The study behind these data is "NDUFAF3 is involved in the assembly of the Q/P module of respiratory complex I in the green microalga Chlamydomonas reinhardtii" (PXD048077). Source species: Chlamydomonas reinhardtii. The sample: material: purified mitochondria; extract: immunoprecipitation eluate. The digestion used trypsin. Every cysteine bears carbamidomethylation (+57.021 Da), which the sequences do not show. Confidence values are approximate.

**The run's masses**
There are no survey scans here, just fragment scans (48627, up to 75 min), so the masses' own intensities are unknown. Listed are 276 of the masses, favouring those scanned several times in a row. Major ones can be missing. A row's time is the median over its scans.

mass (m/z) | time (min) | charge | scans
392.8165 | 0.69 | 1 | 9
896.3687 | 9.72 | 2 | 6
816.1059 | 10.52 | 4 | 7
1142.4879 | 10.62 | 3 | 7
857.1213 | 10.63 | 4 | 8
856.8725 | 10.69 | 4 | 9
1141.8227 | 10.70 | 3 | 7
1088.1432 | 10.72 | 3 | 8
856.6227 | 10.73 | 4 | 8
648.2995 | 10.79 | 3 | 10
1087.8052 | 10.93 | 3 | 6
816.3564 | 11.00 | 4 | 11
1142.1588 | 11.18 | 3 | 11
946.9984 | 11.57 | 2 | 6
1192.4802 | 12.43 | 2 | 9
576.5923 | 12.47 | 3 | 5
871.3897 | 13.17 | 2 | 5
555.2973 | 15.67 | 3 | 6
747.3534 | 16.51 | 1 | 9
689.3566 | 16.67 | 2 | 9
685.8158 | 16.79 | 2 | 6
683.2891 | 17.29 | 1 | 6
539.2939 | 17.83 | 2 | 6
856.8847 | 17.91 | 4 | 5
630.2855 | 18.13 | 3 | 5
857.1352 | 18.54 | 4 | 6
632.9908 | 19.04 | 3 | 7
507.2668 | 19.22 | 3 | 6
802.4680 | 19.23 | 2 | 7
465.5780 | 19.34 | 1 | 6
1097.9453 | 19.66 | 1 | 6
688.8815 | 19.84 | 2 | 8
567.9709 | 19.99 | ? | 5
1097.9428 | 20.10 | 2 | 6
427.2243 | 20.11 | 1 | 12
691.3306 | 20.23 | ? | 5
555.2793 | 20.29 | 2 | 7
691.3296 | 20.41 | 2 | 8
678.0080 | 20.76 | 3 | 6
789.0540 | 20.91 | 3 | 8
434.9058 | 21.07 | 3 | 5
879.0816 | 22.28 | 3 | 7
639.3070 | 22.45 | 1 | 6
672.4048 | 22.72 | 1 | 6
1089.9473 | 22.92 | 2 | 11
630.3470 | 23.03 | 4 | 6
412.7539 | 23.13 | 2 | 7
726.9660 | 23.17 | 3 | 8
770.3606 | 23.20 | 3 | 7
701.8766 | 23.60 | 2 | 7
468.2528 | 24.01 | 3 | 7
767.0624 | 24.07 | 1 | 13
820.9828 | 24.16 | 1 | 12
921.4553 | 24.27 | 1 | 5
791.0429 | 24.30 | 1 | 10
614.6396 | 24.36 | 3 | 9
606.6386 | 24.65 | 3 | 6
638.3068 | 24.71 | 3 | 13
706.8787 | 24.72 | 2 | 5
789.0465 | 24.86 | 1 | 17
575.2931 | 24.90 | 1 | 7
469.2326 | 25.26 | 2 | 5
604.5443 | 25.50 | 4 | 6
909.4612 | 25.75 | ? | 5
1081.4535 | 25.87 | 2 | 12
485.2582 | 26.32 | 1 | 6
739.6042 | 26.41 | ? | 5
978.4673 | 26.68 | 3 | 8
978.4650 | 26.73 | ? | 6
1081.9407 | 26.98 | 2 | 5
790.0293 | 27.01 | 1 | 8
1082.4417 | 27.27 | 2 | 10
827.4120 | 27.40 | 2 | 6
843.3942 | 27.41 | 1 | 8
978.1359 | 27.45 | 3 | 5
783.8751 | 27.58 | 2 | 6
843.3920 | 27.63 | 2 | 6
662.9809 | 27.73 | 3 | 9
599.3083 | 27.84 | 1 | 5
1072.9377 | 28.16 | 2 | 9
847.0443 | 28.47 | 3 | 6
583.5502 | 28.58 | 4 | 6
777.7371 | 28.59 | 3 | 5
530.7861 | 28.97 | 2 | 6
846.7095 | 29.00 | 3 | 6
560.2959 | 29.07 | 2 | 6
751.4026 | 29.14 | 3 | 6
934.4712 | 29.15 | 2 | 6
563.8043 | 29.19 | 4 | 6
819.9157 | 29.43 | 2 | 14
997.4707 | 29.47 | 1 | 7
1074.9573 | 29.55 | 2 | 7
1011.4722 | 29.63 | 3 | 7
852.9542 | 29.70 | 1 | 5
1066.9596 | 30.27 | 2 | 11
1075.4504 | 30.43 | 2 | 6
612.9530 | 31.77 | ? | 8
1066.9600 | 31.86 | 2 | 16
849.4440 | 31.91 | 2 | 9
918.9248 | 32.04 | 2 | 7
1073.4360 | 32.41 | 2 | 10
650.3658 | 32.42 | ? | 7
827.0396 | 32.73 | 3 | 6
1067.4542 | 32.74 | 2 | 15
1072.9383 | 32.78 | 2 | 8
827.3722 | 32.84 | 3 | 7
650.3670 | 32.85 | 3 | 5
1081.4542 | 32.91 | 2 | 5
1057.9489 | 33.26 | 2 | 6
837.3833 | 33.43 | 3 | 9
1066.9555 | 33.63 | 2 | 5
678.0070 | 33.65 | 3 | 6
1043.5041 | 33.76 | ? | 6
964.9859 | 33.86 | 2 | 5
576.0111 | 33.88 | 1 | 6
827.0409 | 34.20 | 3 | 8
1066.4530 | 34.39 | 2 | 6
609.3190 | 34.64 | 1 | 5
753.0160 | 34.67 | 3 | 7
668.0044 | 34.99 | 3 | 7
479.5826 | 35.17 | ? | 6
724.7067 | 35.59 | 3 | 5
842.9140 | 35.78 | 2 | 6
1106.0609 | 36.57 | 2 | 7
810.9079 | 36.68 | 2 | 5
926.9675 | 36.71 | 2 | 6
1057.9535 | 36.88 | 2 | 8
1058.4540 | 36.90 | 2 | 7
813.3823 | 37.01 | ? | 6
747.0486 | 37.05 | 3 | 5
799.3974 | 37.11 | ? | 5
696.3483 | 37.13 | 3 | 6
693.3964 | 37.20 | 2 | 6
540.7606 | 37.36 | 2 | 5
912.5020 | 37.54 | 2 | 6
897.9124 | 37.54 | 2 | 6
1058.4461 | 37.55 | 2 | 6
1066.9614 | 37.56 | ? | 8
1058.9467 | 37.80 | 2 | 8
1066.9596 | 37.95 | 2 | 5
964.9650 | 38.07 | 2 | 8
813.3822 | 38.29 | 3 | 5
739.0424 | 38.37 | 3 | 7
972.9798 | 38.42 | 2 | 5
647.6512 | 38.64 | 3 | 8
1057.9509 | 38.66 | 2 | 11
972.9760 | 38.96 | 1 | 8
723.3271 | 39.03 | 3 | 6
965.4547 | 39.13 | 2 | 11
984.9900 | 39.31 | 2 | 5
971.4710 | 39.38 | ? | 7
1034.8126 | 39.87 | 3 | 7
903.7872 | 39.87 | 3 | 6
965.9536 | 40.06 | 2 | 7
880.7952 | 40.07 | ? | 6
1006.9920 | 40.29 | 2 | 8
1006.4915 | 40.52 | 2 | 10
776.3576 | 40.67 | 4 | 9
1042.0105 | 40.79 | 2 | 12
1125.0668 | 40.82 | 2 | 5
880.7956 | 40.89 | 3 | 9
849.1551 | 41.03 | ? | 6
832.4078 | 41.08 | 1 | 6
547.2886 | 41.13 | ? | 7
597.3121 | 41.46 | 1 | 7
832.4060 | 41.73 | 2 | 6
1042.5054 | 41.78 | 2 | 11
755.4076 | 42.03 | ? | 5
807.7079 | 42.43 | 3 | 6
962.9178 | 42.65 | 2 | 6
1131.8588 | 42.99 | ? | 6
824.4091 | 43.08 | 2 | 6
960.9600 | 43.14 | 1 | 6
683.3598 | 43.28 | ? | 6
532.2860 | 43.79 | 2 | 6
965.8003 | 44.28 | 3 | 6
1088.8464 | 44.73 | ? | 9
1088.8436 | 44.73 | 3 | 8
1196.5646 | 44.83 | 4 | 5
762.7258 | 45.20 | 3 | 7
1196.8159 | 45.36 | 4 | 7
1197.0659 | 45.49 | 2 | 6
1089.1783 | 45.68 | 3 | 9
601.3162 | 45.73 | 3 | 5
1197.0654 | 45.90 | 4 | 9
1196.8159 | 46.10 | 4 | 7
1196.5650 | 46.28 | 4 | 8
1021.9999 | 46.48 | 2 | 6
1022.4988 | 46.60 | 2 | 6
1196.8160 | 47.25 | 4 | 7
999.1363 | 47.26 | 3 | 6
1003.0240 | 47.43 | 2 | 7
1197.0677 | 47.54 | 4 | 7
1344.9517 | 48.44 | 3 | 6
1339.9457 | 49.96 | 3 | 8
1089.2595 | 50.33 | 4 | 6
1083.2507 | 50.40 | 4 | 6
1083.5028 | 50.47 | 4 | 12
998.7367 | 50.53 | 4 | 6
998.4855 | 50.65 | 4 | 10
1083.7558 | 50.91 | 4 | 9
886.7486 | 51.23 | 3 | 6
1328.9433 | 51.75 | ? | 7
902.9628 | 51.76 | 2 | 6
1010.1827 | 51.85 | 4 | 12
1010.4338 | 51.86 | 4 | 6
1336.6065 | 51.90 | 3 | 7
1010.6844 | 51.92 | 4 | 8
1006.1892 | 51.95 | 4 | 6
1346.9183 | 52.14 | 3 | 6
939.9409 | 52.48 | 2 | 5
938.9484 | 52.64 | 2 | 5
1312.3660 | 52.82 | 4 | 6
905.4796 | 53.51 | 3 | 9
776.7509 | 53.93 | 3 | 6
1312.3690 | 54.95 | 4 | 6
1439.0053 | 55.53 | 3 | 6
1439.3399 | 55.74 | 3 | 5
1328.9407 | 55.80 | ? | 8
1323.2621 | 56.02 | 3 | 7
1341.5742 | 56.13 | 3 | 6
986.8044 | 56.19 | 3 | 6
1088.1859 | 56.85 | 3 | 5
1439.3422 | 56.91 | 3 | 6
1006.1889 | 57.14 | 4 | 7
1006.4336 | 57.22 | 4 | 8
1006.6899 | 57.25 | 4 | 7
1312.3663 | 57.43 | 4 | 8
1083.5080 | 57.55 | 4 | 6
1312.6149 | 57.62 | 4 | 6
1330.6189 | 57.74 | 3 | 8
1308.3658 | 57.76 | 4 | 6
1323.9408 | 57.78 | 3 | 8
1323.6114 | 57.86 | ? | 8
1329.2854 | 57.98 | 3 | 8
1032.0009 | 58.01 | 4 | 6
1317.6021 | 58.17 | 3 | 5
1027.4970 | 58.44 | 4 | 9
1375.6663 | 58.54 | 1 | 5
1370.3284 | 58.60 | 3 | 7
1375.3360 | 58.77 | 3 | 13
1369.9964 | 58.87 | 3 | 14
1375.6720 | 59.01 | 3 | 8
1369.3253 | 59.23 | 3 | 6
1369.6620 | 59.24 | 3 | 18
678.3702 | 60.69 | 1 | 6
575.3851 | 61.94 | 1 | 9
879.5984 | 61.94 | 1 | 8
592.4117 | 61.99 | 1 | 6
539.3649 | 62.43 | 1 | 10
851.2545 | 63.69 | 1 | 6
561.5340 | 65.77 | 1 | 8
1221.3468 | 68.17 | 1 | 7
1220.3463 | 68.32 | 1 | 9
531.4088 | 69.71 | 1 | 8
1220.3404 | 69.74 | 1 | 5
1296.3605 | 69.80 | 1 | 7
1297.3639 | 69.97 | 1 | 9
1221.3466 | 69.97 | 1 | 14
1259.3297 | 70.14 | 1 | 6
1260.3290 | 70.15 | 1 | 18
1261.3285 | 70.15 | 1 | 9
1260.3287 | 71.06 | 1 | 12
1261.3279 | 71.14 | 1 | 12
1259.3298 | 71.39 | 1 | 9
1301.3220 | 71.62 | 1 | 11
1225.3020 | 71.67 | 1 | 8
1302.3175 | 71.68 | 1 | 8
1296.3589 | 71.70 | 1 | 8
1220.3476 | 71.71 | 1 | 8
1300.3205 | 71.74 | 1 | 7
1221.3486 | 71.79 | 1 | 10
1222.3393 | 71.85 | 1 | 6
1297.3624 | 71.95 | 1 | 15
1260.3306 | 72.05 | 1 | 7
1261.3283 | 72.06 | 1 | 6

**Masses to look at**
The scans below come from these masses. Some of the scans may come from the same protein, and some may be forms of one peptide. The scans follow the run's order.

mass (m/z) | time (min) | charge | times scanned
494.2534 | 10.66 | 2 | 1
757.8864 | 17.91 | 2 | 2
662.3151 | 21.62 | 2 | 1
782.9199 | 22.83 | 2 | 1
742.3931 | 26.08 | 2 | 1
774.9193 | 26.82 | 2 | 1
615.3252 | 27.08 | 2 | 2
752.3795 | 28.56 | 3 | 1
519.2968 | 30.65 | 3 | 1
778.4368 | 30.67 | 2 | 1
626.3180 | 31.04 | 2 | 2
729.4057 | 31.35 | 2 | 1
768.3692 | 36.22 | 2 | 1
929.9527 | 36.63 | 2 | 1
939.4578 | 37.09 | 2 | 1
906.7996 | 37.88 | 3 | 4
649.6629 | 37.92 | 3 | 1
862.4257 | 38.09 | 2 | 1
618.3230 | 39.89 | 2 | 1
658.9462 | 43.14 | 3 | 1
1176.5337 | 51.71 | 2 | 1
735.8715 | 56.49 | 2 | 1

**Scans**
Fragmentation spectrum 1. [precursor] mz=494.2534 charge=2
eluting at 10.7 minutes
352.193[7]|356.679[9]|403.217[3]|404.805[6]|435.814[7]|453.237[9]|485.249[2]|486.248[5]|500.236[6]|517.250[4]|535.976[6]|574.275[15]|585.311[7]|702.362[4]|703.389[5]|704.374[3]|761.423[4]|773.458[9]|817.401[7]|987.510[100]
Possible identities:
1) GLDKGNMPR (prob. 99%)
Protein: Elongation factor Tu, chloroplastic (CHLRE_12g498600v5, A0A2K3D3E1)
Assignments: {"403.217": "y3", "453.237": "b5-H2O", "485.249": "prec-H2O++", "500.236": "y4-NH3", "517.250": "y4", "574.275": "y5", "702.362": "y6", "817.401": "y7"}

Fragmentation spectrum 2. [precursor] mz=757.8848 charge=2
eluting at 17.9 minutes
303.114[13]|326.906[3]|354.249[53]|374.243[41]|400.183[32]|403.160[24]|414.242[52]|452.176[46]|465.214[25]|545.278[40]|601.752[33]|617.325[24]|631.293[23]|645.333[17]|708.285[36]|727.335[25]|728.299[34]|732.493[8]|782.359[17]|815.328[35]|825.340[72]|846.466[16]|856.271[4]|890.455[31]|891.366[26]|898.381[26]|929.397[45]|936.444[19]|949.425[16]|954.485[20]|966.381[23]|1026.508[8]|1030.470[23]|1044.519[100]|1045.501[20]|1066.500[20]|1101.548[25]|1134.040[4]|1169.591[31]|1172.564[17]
Possible identities:
1) VDKAGPGDNVGMNIK (prob. 90%)
Protein: Elongation factor Tu, chloroplastic (CHLRE_12g498600v5, A0A2K3D3E1)
Assignments: {"303.114": "int. GMN", "374.243": "y3", "414.242": "b4", "545.278": "y5-NH3", "890.455": "y8", "936.444": "b10-NH3", "1026.508": "y10-H2O", "1044.519": "y10", "1101.548": "y11", "1172.564": "y12"}

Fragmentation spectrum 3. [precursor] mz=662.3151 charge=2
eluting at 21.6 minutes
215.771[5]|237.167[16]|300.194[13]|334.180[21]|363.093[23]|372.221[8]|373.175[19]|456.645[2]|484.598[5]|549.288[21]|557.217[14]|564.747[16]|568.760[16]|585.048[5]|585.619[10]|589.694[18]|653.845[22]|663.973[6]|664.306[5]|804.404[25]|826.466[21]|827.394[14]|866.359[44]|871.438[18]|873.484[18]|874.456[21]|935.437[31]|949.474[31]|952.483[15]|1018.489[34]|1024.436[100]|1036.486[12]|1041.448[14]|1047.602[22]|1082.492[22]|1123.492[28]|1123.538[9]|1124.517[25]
Possible identities:
1) SLVSASDDCTLR (prob. 90%)
Protein: Nephrocystin 3-like N-terminal domain-containing protein (CHLRE_10g465650v5, A0A2K3DC79)
Assignments: {"300.194": "b3", "372.221": "y3-NH3", "549.288": "y4", "664.306": "y5", "866.359": "y7", "1024.436": "y9", "1123.492": "y10"}

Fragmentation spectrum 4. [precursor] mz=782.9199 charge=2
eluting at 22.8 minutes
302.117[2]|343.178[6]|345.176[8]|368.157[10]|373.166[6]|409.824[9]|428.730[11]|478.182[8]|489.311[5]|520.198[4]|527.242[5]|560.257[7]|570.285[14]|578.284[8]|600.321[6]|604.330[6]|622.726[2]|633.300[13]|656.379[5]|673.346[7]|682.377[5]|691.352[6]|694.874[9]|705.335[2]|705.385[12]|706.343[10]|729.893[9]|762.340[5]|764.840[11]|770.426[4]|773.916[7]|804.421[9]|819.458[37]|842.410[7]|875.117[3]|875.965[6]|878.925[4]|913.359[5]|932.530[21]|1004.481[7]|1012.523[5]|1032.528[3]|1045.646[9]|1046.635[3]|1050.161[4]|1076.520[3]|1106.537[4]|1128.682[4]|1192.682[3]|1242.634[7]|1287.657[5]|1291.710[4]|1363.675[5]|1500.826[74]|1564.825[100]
Possible identities:
1) TGDVM[Oxidation]ILKSDQTLK (prob. 99%)
Protein: Elongation factor Tu, chloroplastic (CHLRE_12g498600v5, A0A2K3D3E1)
Assignments: {"345.176": "a4", "373.166": "b4", "428.730": "b8-H2O++", "489.311": "y4", "520.198": "b5", "604.330": "y5", "633.300": "b6", "673.346": "y6-H2O", "682.377": "b7-CH4SO", "691.352": "y6", "694.874": "y12-H2O++", "773.916": "prec-H2O++", "819.458": "y7", "932.530": "y8", "1012.523": "b10-CH4SO", "1045.646": "y9", "1076.520": "b10", "1192.682": "y10", "1291.710": "y11", "1564.825": "prec"}

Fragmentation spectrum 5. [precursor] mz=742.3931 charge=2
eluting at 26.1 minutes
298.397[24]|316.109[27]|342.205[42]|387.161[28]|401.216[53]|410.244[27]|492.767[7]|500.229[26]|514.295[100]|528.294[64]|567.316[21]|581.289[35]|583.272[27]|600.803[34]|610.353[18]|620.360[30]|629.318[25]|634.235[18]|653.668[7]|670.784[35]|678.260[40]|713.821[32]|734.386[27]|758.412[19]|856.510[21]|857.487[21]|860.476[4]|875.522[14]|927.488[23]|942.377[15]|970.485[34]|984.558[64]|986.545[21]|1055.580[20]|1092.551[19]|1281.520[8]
Possible identities:
1) EDALAQVKDLPER (prob. 99%)
Protein: RIB72 protein (CHLRE_02g091700v5, Q8LKK4)
Assignments: {"316.109": "b3", "401.216": "y3", "500.229": "b5", "514.295": "y4", "528.294": "y9++", "620.360": "y11++", "629.318": "y5", "970.485": "b9", "984.558": "y8", "1055.580": "y9"}

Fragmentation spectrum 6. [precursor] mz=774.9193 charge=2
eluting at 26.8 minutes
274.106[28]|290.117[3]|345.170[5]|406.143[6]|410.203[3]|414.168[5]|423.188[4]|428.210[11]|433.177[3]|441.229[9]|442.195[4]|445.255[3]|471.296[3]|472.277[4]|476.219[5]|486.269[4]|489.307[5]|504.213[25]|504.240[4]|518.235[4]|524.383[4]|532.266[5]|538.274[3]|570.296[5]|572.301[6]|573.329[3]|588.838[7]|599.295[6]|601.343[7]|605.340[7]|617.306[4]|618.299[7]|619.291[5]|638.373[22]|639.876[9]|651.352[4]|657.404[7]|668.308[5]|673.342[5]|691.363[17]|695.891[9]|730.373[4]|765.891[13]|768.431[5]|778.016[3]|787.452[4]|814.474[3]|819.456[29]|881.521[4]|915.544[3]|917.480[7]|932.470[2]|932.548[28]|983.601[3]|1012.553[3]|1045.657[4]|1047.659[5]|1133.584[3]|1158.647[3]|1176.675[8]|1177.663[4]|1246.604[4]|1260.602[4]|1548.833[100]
Against scan 4, this peptide measures about 16.00 Da lighter. The peaks in common include that scan's y4, y6, y7 and y8. Shifted by that mass: that scan's b6 to 617.306, y10 to 1176.675.
Possible identities:
1) TGDVMILKSDQTLK (prob. 99%)
Protein: Elongation factor Tu, chloroplastic (CHLRE_12g498600v5, A0A2K3D3E1)
Assignments: {"274.106": "b3", "471.296": "y4-H2O", "472.277": "y4-NH3", "476.219": "a5", "489.307": "y4", "504.213": "b5", "588.838": "y10++", "599.295": "b6-H2O", "617.306": "b6", "638.373": "y11++", "673.342": "y6-H2O", "691.363": "y6", "695.891": "y12++", "730.373": "b7", "819.456": "y7", "932.548": "y8", "1158.647": "y10-H2O", "1176.675": "y10", "1548.833": "prec"}

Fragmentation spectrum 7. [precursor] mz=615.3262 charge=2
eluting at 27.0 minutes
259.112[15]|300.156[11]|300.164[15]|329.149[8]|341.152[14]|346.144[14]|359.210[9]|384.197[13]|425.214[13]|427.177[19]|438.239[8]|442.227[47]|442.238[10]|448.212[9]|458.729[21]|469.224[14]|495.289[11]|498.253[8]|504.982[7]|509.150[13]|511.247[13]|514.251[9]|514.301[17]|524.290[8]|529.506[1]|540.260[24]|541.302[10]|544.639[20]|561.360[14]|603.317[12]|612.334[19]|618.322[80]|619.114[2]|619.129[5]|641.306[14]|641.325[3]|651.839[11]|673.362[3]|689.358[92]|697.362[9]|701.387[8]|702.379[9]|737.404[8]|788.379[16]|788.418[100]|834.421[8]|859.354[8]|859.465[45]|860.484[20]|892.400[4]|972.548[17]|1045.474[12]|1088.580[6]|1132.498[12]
Possible identities:
1) AADLAVAIDQSR (prob. 90%)
Protein: Trichohyalin-plectin-homology domain-containing protein (CHLRE_02g078550v5, A0A2K3E0E3)
Assignments: {"300.156": "int. ADL", "442.227": "b5", "541.302": "b6", "612.334": "b7", "618.322": "y5", "689.358": "y6", "788.418": "y7", "859.465": "y8", "972.548": "y9"}

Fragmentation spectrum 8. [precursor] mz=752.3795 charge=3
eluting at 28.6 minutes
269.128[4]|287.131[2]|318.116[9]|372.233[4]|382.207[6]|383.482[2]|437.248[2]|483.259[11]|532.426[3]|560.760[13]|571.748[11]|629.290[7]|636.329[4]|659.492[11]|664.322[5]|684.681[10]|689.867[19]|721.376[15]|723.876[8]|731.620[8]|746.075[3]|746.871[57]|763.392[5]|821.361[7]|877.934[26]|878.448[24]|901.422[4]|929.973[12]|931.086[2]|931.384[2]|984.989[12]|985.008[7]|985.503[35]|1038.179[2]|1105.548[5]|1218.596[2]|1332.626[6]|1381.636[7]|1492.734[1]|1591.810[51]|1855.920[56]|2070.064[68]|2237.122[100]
Possible identities:
1) GQTLTYVN[Deamidated]GYQREDALAQVK (prob. 70%)
Protein: RIB72 protein (CHLRE_02g091700v5, Q8LKK4), if the peptide is right
Assignments: {"269.128": "b3-H2O", "287.131": "b3", "382.207": "b4-H2O", "483.259": "b5-H2O", "636.329": "a6", "664.322": "b6", "746.871": "y13++", "763.392": "b7", "877.934": "y15++", "985.008": "y17++", "1492.734": "y13", "1591.810": "y14", "1855.920": "y16", "2070.064": "y18"}

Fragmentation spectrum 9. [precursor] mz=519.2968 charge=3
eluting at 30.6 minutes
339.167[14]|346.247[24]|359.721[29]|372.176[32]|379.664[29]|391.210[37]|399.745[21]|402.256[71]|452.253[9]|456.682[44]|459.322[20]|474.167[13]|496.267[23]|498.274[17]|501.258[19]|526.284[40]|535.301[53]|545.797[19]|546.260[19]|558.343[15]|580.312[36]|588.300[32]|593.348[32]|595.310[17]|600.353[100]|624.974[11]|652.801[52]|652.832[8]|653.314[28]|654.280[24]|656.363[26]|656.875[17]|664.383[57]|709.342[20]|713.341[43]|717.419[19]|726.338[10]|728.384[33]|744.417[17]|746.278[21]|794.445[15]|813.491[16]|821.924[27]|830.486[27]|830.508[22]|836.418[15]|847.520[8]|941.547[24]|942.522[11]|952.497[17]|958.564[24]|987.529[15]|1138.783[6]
Possible identities:
1) EVQLQQLEELKAK (prob. 99%)
Protein: Trichohyalin-plectin-homology domain-containing protein (CHLRE_02g078550v5, A0A2K3E0E3)
Assignments: {"339.167": "b3-H2O", "346.247": "y3", "372.176": "int. LEE", "452.253": "b4-H2O", "459.322": "y4", "498.274": "int. QLQQ", "535.301": "y9-NH3++", "580.312": "b5-H2O", "600.353": "y10++", "664.383": "y11++", "709.342": "b6-NH3", "717.419": "y6", "813.491": "y7-NH3", "830.508": "y7", "941.547": "y8-NH3", "958.564": "y8"}

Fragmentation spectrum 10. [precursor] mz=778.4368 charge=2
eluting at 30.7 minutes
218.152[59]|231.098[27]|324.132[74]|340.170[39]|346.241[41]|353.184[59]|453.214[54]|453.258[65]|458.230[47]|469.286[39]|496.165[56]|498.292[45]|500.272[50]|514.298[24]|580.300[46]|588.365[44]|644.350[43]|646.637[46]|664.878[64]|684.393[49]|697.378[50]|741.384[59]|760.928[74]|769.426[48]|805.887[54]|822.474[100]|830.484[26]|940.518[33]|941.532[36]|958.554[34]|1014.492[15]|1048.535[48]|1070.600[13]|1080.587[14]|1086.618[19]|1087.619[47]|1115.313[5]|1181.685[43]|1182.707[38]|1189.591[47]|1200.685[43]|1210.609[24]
Possible identities:
1) EVQLQQLEELKAK (prob. 99%)
Protein: Trichohyalin-plectin-homology domain-containing protein (CHLRE_02g078550v5, A0A2K3E0E3)
Assignments: {"218.152": "y2", "346.241": "y3", "580.300": "b5-H2O", "588.365": "y5", "769.426": "prec-H2O++", "830.484": "y7", "940.518": "y8-H2O", "941.532": "y8-NH3", "958.554": "y8", "1086.618": "y9", "1181.685": "y10-H2O", "1210.609": "b10"}

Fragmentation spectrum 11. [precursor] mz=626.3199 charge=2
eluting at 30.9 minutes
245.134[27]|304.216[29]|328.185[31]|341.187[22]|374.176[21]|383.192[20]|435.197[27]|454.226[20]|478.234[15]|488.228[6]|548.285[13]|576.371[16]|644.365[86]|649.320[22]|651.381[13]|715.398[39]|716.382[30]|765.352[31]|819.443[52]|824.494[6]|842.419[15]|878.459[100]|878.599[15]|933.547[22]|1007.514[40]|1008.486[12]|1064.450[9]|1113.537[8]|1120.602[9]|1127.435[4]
Possible identities:
1) MLEYAATLDPK (prob. 99%)
Protein: methionine synthase (CHLRE_06g250902v5, A0A2K3DLZ7)
Assignments: {"245.134": "b2", "341.187": "y3-H2O", "374.176": "b3", "644.365": "y6", "715.398": "y7", "878.459": "y8", "1007.514": "y9", "1008.486": "b9", "1120.602": "y10"}

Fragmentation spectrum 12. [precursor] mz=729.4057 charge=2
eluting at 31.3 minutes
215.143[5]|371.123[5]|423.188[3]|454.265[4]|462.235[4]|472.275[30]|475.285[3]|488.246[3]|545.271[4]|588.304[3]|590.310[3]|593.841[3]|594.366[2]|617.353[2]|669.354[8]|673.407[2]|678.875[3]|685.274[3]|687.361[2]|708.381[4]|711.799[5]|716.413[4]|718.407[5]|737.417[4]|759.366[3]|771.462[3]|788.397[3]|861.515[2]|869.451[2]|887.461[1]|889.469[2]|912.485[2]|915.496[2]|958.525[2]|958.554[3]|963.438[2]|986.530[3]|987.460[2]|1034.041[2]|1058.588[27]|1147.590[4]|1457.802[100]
Possible identities:
1) DGVKPTAAFVPLDK (prob. 90%)
Protein: methionine synthase (CHLRE_06g250902v5, A0A2K3DLZ7)
Assignments: {"454.265": "y4-H2O", "472.275": "y4", "488.246": "int. PTAAF", "593.841": "y11++", "669.354": "b7", "718.407": "y6", "869.451": "b9-H2O", "887.461": "b9", "986.530": "b10", "1058.588": "y10", "1457.802": "prec"}

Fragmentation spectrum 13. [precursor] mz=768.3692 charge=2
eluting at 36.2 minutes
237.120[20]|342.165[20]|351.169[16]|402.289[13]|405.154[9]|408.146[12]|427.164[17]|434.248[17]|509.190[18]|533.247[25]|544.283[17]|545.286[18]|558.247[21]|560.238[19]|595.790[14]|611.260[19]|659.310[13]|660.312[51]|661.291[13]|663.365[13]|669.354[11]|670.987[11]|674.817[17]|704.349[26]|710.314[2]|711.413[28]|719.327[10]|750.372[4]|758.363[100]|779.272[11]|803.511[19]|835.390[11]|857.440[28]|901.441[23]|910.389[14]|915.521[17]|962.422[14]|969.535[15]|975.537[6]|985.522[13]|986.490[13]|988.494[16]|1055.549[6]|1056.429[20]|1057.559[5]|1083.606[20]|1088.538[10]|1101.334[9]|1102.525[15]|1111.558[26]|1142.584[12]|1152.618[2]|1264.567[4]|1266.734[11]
Possible identities:
1) GITYDEVVDAYYK (prob. 99%)
Protein: methionine synthase (CHLRE_06g250902v5, A0A2K3DLZ7)
Assignments: {"509.190": "int. TYDE", "544.283": "y4", "659.310": "y5", "661.291": "b6-H2O", "758.363": "y6", "857.440": "y7", "986.490": "y8", "1264.567": "y10"}

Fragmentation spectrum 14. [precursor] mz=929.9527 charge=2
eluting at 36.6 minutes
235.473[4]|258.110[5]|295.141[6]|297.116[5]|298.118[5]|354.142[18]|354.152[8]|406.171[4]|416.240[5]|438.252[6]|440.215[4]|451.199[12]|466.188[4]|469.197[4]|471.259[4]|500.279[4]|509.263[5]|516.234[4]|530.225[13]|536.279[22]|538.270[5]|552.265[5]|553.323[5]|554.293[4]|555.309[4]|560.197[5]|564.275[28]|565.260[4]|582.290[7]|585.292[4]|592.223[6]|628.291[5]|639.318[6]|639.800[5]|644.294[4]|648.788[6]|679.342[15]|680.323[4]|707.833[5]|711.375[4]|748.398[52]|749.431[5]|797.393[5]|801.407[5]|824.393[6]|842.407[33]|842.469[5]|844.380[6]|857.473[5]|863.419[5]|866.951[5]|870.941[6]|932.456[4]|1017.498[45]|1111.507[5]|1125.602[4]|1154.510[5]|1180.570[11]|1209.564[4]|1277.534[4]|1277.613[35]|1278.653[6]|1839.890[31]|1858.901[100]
Possible identities:
1) EQGGPLPYPGDPVDVYR (prob. 90%)
Protein: RIB72 protein (CHLRE_02g091700v5, Q8LKK4)
Assignments: {"258.110": "b2", "297.116": "b3-H2O", "354.142": "b4-H2O", "451.199": "b5-H2O", "469.197": "b5", "471.259": "int. PLPY", "509.263": "y9++", "530.225": "int. PYPGD", "554.293": "a6", "564.275": "b6-H2O", "565.260": "b6-NH3", "582.290": "b6", "639.318": "y11++", "679.342": "b7", "748.398": "y6", "801.407": "y15++", "824.393": "b8-H2O", "842.407": "b8", "863.419": "y7", "1017.498": "y9", "1111.507": "b11", "1180.570": "y10", "1277.613": "y11", "1858.901": "prec"}

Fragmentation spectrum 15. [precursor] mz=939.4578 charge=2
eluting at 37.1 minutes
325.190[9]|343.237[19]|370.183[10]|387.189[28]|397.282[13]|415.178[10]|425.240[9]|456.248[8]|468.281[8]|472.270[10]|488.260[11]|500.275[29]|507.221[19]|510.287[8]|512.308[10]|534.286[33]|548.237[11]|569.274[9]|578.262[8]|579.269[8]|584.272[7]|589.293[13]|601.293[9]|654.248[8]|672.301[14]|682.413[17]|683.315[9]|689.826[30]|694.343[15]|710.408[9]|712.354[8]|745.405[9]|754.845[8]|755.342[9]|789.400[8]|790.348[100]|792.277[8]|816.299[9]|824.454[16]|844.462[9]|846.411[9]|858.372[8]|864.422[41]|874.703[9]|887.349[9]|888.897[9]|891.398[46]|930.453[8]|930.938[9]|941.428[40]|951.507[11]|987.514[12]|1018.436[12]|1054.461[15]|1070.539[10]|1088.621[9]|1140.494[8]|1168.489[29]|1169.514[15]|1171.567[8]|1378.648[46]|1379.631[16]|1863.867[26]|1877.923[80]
Possible identities:
1) LSGLEPLNYTPDASNMR (prob. 90%)
Protein: methionine synthase (CHLRE_06g250902v5, A0A2K3DLZ7)
Assignments: {"387.189": "int. SGLE", "500.275": "b5", "578.262": "y5", "682.413": "a7", "689.826": "y12++", "710.408": "b7", "790.348": "y7", "824.454": "b8", "891.398": "y8", "930.453": "prec-H2O++", "930.938": "prec-NH3++", "987.514": "b9", "1054.461": "y9", "1070.539": "b10-H2O", "1168.489": "y10", "1378.648": "y12"}

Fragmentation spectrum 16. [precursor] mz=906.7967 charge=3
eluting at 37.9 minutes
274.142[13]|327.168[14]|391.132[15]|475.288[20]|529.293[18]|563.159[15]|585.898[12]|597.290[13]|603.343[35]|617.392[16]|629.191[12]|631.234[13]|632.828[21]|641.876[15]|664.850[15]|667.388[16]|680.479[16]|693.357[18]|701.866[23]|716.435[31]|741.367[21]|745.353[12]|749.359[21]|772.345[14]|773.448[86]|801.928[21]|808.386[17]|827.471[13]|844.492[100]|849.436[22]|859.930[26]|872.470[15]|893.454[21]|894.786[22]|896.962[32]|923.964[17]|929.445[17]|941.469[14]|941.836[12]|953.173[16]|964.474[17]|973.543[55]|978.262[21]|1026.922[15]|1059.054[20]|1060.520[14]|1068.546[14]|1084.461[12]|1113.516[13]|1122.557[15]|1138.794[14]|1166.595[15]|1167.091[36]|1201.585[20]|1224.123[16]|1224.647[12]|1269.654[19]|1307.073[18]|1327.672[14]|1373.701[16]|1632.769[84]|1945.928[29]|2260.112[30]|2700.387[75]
Possible identities:
1) SSVIAADKSGSGALTGDDLEAGLQSAGLK (prob. 99%)
Protein: RIB72 protein (CHLRE_02g091700v5, Q8LKK4)
Assignments: {"274.142": "b3", "475.288": "y5", "529.293": "b6", "603.343": "y6", "664.850": "b15-NH3++", "693.357": "b16-NH3++", "701.866": "b16++", "716.435": "y7", "773.448": "y8", "808.386": "b18-NH3++", "827.471": "y9-NH3", "844.492": "y9", "849.436": "y18-H2O++", "893.454": "y19-NH3++", "929.445": "b20-NH3++", "964.474": "b21-H2O++", "973.543": "y10", "1060.520": "b12", "1122.557": "b24++", "1166.595": "y25++", "1167.091": "y25++ M+1", "1201.585": "b26++", "1327.672": "b15-H2O", "1373.701": "y14", "1632.769": "b18", "1945.928": "b21"}

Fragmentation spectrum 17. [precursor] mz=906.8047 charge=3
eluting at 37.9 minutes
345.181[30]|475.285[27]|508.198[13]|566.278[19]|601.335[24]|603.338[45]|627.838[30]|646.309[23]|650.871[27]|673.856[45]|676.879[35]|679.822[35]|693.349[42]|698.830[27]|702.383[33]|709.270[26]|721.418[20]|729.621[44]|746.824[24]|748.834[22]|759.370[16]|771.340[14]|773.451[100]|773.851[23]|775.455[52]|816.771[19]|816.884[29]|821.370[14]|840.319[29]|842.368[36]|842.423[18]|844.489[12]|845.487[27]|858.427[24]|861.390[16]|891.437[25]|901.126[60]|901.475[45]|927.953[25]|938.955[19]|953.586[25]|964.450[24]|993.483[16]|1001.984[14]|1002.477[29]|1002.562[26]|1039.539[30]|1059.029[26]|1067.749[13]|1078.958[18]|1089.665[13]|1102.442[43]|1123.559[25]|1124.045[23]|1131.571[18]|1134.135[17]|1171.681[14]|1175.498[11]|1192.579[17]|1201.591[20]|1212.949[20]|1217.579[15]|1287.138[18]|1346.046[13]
The same precursor as scan 16 and at about the same time. Shared peaks include that scan's b26++, y5, y6, y8 and y9.
Possible identities:
1) SSVIAADKSGSGALTGDDLEAGLQSAGLK (prob. 90%)
Protein: RIB72 protein (CHLRE_02g091700v5, Q8LKK4)
Assignments: {"475.285": "y5", "566.278": "b13++", "601.335": "y12++", "603.338": "y6", "693.349": "b16-NH3++", "759.370": "b17++", "773.451": "y8", "816.884": "b18++", "842.423": "b9-NH3", "844.489": "y9", "858.427": "y18++", "901.126": "prec-NH3+++", "964.450": "b21-H2O++", "993.483": "b22-NH3++", "1001.984": "b22++", "1002.477": "b22++ M+1", "1131.571": "b13", "1192.579": "b26-H2O++", "1201.591": "b26++"}

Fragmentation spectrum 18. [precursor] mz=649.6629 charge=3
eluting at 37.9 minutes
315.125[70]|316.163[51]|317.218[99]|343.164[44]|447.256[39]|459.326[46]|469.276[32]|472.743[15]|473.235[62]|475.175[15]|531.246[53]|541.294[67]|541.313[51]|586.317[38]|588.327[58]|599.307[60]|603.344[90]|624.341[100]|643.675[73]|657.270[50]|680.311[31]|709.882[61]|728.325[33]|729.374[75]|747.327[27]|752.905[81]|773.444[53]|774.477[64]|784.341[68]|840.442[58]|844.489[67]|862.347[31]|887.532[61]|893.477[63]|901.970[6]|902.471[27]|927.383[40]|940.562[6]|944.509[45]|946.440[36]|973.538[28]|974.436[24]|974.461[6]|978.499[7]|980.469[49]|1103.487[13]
Against scan 16, the neutral mass is about 771.40 Da lighter. Recurring here: that scan's y6, y8, y9 and y10.
Possible identities:
1) SGSGALTGDDLEAGLQSAGLK (prob. 90%)
Protein: RIB72 protein (CHLRE_02g091700v5, Q8LKK4)
Assignments: {"317.218": "y3", "473.235": "b6", "586.317": "y6-NH3", "603.344": "y6", "728.325": "b9-H2O", "773.444": "y8", "844.489": "y9", "901.970": "y19++", "973.538": "y10", "974.436": "b11", "1103.487": "b12"}

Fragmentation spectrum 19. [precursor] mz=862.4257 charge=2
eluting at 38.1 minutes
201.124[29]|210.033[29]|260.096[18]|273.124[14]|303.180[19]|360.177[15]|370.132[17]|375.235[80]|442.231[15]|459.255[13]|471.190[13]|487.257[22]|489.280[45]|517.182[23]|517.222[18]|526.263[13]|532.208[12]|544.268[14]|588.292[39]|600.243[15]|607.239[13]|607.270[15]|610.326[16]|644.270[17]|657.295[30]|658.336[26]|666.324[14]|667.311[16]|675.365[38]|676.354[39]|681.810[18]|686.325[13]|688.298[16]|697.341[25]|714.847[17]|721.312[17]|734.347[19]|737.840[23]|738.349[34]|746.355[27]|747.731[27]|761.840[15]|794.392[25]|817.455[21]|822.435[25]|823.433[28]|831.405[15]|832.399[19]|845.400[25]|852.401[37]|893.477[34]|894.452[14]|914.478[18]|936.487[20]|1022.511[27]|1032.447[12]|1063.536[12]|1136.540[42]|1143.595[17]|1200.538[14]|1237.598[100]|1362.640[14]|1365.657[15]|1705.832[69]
Possible identities:
1) TLSGQTNEAFWNSIR (prob. 99%)
Protein: methionine synthase (CHLRE_06g250902v5, A0A2K3DLZ7)
Assignments: {"375.235": "y3", "459.255": "a5", "487.257": "b5", "489.280": "y4", "588.292": "b6", "658.336": "y5-NH3", "675.365": "y5", "746.355": "y13-H2O++", "822.435": "y6", "893.477": "y7", "1022.511": "y8", "1032.447": "b10-NH3", "1136.540": "y9", "1237.598": "y10", "1365.657": "y11"}

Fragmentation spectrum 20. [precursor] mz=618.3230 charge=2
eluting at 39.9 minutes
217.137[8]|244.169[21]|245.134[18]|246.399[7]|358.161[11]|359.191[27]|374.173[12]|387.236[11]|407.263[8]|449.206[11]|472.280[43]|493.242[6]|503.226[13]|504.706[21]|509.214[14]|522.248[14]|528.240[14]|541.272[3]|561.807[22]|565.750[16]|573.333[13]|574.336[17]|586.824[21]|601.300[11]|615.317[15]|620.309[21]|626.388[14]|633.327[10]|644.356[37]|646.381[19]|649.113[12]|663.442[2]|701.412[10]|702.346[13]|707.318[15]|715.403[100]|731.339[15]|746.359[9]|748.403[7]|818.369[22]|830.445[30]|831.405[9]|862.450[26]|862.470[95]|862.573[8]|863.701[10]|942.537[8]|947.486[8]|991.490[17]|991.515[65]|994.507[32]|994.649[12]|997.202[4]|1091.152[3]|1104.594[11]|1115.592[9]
Possible identities:
1) MLEFAATLDPK (prob. 99%)
Protein: methionine synthase (CHLRE_06g250902v5, A0A2K3DLZ7)
Assignments: {"217.137": "a2", "244.169": "y2", "245.134": "b2", "359.191": "y3", "374.173": "b3", "472.280": "y4", "503.226": "b4-H2O", "573.333": "y5", "644.356": "y6", "715.403": "y7", "746.359": "b7-H2O", "862.470": "y8", "991.515": "y9", "1104.594": "y10"}

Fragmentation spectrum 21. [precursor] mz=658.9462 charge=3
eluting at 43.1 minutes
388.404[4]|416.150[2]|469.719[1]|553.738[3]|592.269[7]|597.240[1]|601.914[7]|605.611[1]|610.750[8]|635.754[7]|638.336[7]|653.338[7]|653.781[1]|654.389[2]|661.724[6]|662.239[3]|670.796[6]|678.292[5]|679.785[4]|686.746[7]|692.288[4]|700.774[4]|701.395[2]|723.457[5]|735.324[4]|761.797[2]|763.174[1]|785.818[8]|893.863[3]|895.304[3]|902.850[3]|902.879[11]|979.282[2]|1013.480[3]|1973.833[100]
Possible identities: no confident match

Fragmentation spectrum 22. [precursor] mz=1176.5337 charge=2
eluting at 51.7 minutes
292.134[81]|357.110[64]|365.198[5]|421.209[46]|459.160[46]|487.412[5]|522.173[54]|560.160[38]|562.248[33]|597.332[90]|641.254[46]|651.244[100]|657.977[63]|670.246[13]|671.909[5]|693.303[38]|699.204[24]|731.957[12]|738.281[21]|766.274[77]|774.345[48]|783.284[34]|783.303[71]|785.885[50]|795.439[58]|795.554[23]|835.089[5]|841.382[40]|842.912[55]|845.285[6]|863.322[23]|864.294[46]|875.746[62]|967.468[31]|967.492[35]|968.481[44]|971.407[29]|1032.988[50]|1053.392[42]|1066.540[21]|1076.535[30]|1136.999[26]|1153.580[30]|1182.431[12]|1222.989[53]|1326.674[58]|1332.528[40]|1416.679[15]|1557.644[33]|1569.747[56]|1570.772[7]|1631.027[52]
Possible identities:
1) DDGSFFNPGDFSVGDTVSIYGR (prob. 90%)
Protein: RIB72 protein (CHLRE_02g091700v5, Q8LKK4)
Assignments: {"357.110": "b4-H2O", "421.209": "int. SIYG", "522.173": "b5", "651.244": "b6-H2O", "766.274": "b7-NH3", "783.303": "b7", "795.439": "y7", "863.322": "b8-NH3", "967.492": "y9", "1032.988": "y19++", "1066.540": "y10", "1153.580": "y11", "1182.431": "b11-NH3", "1569.747": "y15"}

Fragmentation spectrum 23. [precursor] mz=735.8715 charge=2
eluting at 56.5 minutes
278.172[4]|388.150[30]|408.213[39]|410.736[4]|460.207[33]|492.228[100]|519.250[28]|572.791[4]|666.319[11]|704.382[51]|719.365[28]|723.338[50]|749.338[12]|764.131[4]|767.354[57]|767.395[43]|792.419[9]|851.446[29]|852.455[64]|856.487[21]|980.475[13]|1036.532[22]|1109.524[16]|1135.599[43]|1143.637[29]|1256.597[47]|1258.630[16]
Possible identities:
1) ITFEEFLVGMER (prob. 99%)
Protein: EF-hand domain-containing protein (CHLRE_03g202600v5, A0A2K3DZA1)
Assignments: {"492.228": "y4", "704.382": "y6", "749.338": "b6-H2O", "767.354": "b6", "851.446": "y7", "980.475": "y8", "1036.532": "b9", "1109.524": "y9", "1256.597": "y10"}

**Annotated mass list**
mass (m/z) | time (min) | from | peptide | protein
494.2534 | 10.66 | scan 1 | GLDKGNMPR | Elongation factor Tu, chloroplastic (A0A2K3D3E1)
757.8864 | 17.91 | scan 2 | VDKAGPGDNVGMNIK | Elongation factor Tu, chloroplastic (A0A2K3D3E1)
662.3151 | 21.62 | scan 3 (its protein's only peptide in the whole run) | SLVSASDDCTLR | Nephrocystin 3-like N-terminal domain-containing protein (A0A2K3DC79) (rests on one peptide)
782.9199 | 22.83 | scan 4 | TGDVM[Oxidation]ILKSDQTLK | Elongation factor Tu, chloroplastic (A0A2K3D3E1)
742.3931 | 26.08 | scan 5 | EDALAQVKDLPER | RIB72 protein (Q8LKK4)
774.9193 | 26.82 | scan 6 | TGDVMILKSDQTLK | Elongation factor Tu, chloroplastic (A0A2K3D3E1)
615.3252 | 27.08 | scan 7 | AADLAVAIDQSR | Trichohyalin-plectin-homology domain-containing protein (A0A2K3E0E3)
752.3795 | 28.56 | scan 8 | GQTLTYVN[Deamidated]GYQREDALAQVK (uncertain) | RIB72 protein (Q8LKK4), if the peptide is right
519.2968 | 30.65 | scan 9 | EVQLQQLEELKAK | Trichohyalin-plectin-homology domain-containing protein (A0A2K3E0E3)
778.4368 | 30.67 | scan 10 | EVQLQQLEELKAK | Trichohyalin-plectin-homology domain-containing protein (A0A2K3E0E3)
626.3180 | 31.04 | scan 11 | MLEYAATLDPK | methionine synthase (A0A2K3DLZ7)
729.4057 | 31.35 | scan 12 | DGVKPTAAFVPLDK | methionine synthase (A0A2K3DLZ7)
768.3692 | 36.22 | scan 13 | GITYDEVVDAYYK | methionine synthase (A0A2K3DLZ7)
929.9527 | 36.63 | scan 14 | EQGGPLPYPGDPVDVYR | RIB72 protein (Q8LKK4)
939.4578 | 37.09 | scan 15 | LSGLEPLNYTPDASNMR | methionine synthase (A0A2K3DLZ7)
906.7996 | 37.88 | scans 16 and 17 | SSVIAADKSGSGALTGDDLEAGLQSAGLK | RIB72 protein (Q8LKK4)
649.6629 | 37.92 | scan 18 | SGSGALTGDDLEAGLQSAGLK | RIB72 protein (Q8LKK4)
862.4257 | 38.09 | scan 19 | TLSGQTNEAFWNSIR | methionine synthase (A0A2K3DLZ7)
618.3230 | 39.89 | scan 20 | MLEFAATLDPK | methionine synthase (A0A2K3DLZ7)
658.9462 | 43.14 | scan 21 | no label | -
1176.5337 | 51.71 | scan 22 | DDGSFFNPGDFSVGDTVSIYGR | RIB72 protein (Q8LKK4)
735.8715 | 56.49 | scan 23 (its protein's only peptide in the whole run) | ITFEEFLVGMER | EF-hand domain-containing protein (A0A2K3DZA1) (rests on one peptide)

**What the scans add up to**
- Scans 1, 2, 4 and 6: 3 peptides of Elongation factor Tu, chloroplastic (CHLRE_12g498600v5, A0A2K3D3E1). These scans cover residues 356-393 of its 502 residues.
- Scans 5, 14, 16, 17, 18 and 22: 5 peptides of RIB72 protein (CHLRE_02g091700v5, Q8LKK4). These scans cover residues 42-54, 156-177, 198-214 and 575-603 of its 635 residues. Scan 8 may belong here too.
- Scans 7, 9 and 10: 2 peptides of Trichohyalin-plectin-homology domain-containing protein (CHLRE_02g078550v5, A0A2K3E0E3). These scans cover residues 172-184 and 326-337 of its 462 residues.
- Scans 11, 12, 13, 15, 19 and 20: 6 peptides of methionine synthase (CHLRE_06g250902v5, A0A2K3DLZ7). These scans cover residues 224-236, 293-307, 413-429, 726-736, 785-798 and 1243-1253 of its 2453 residues.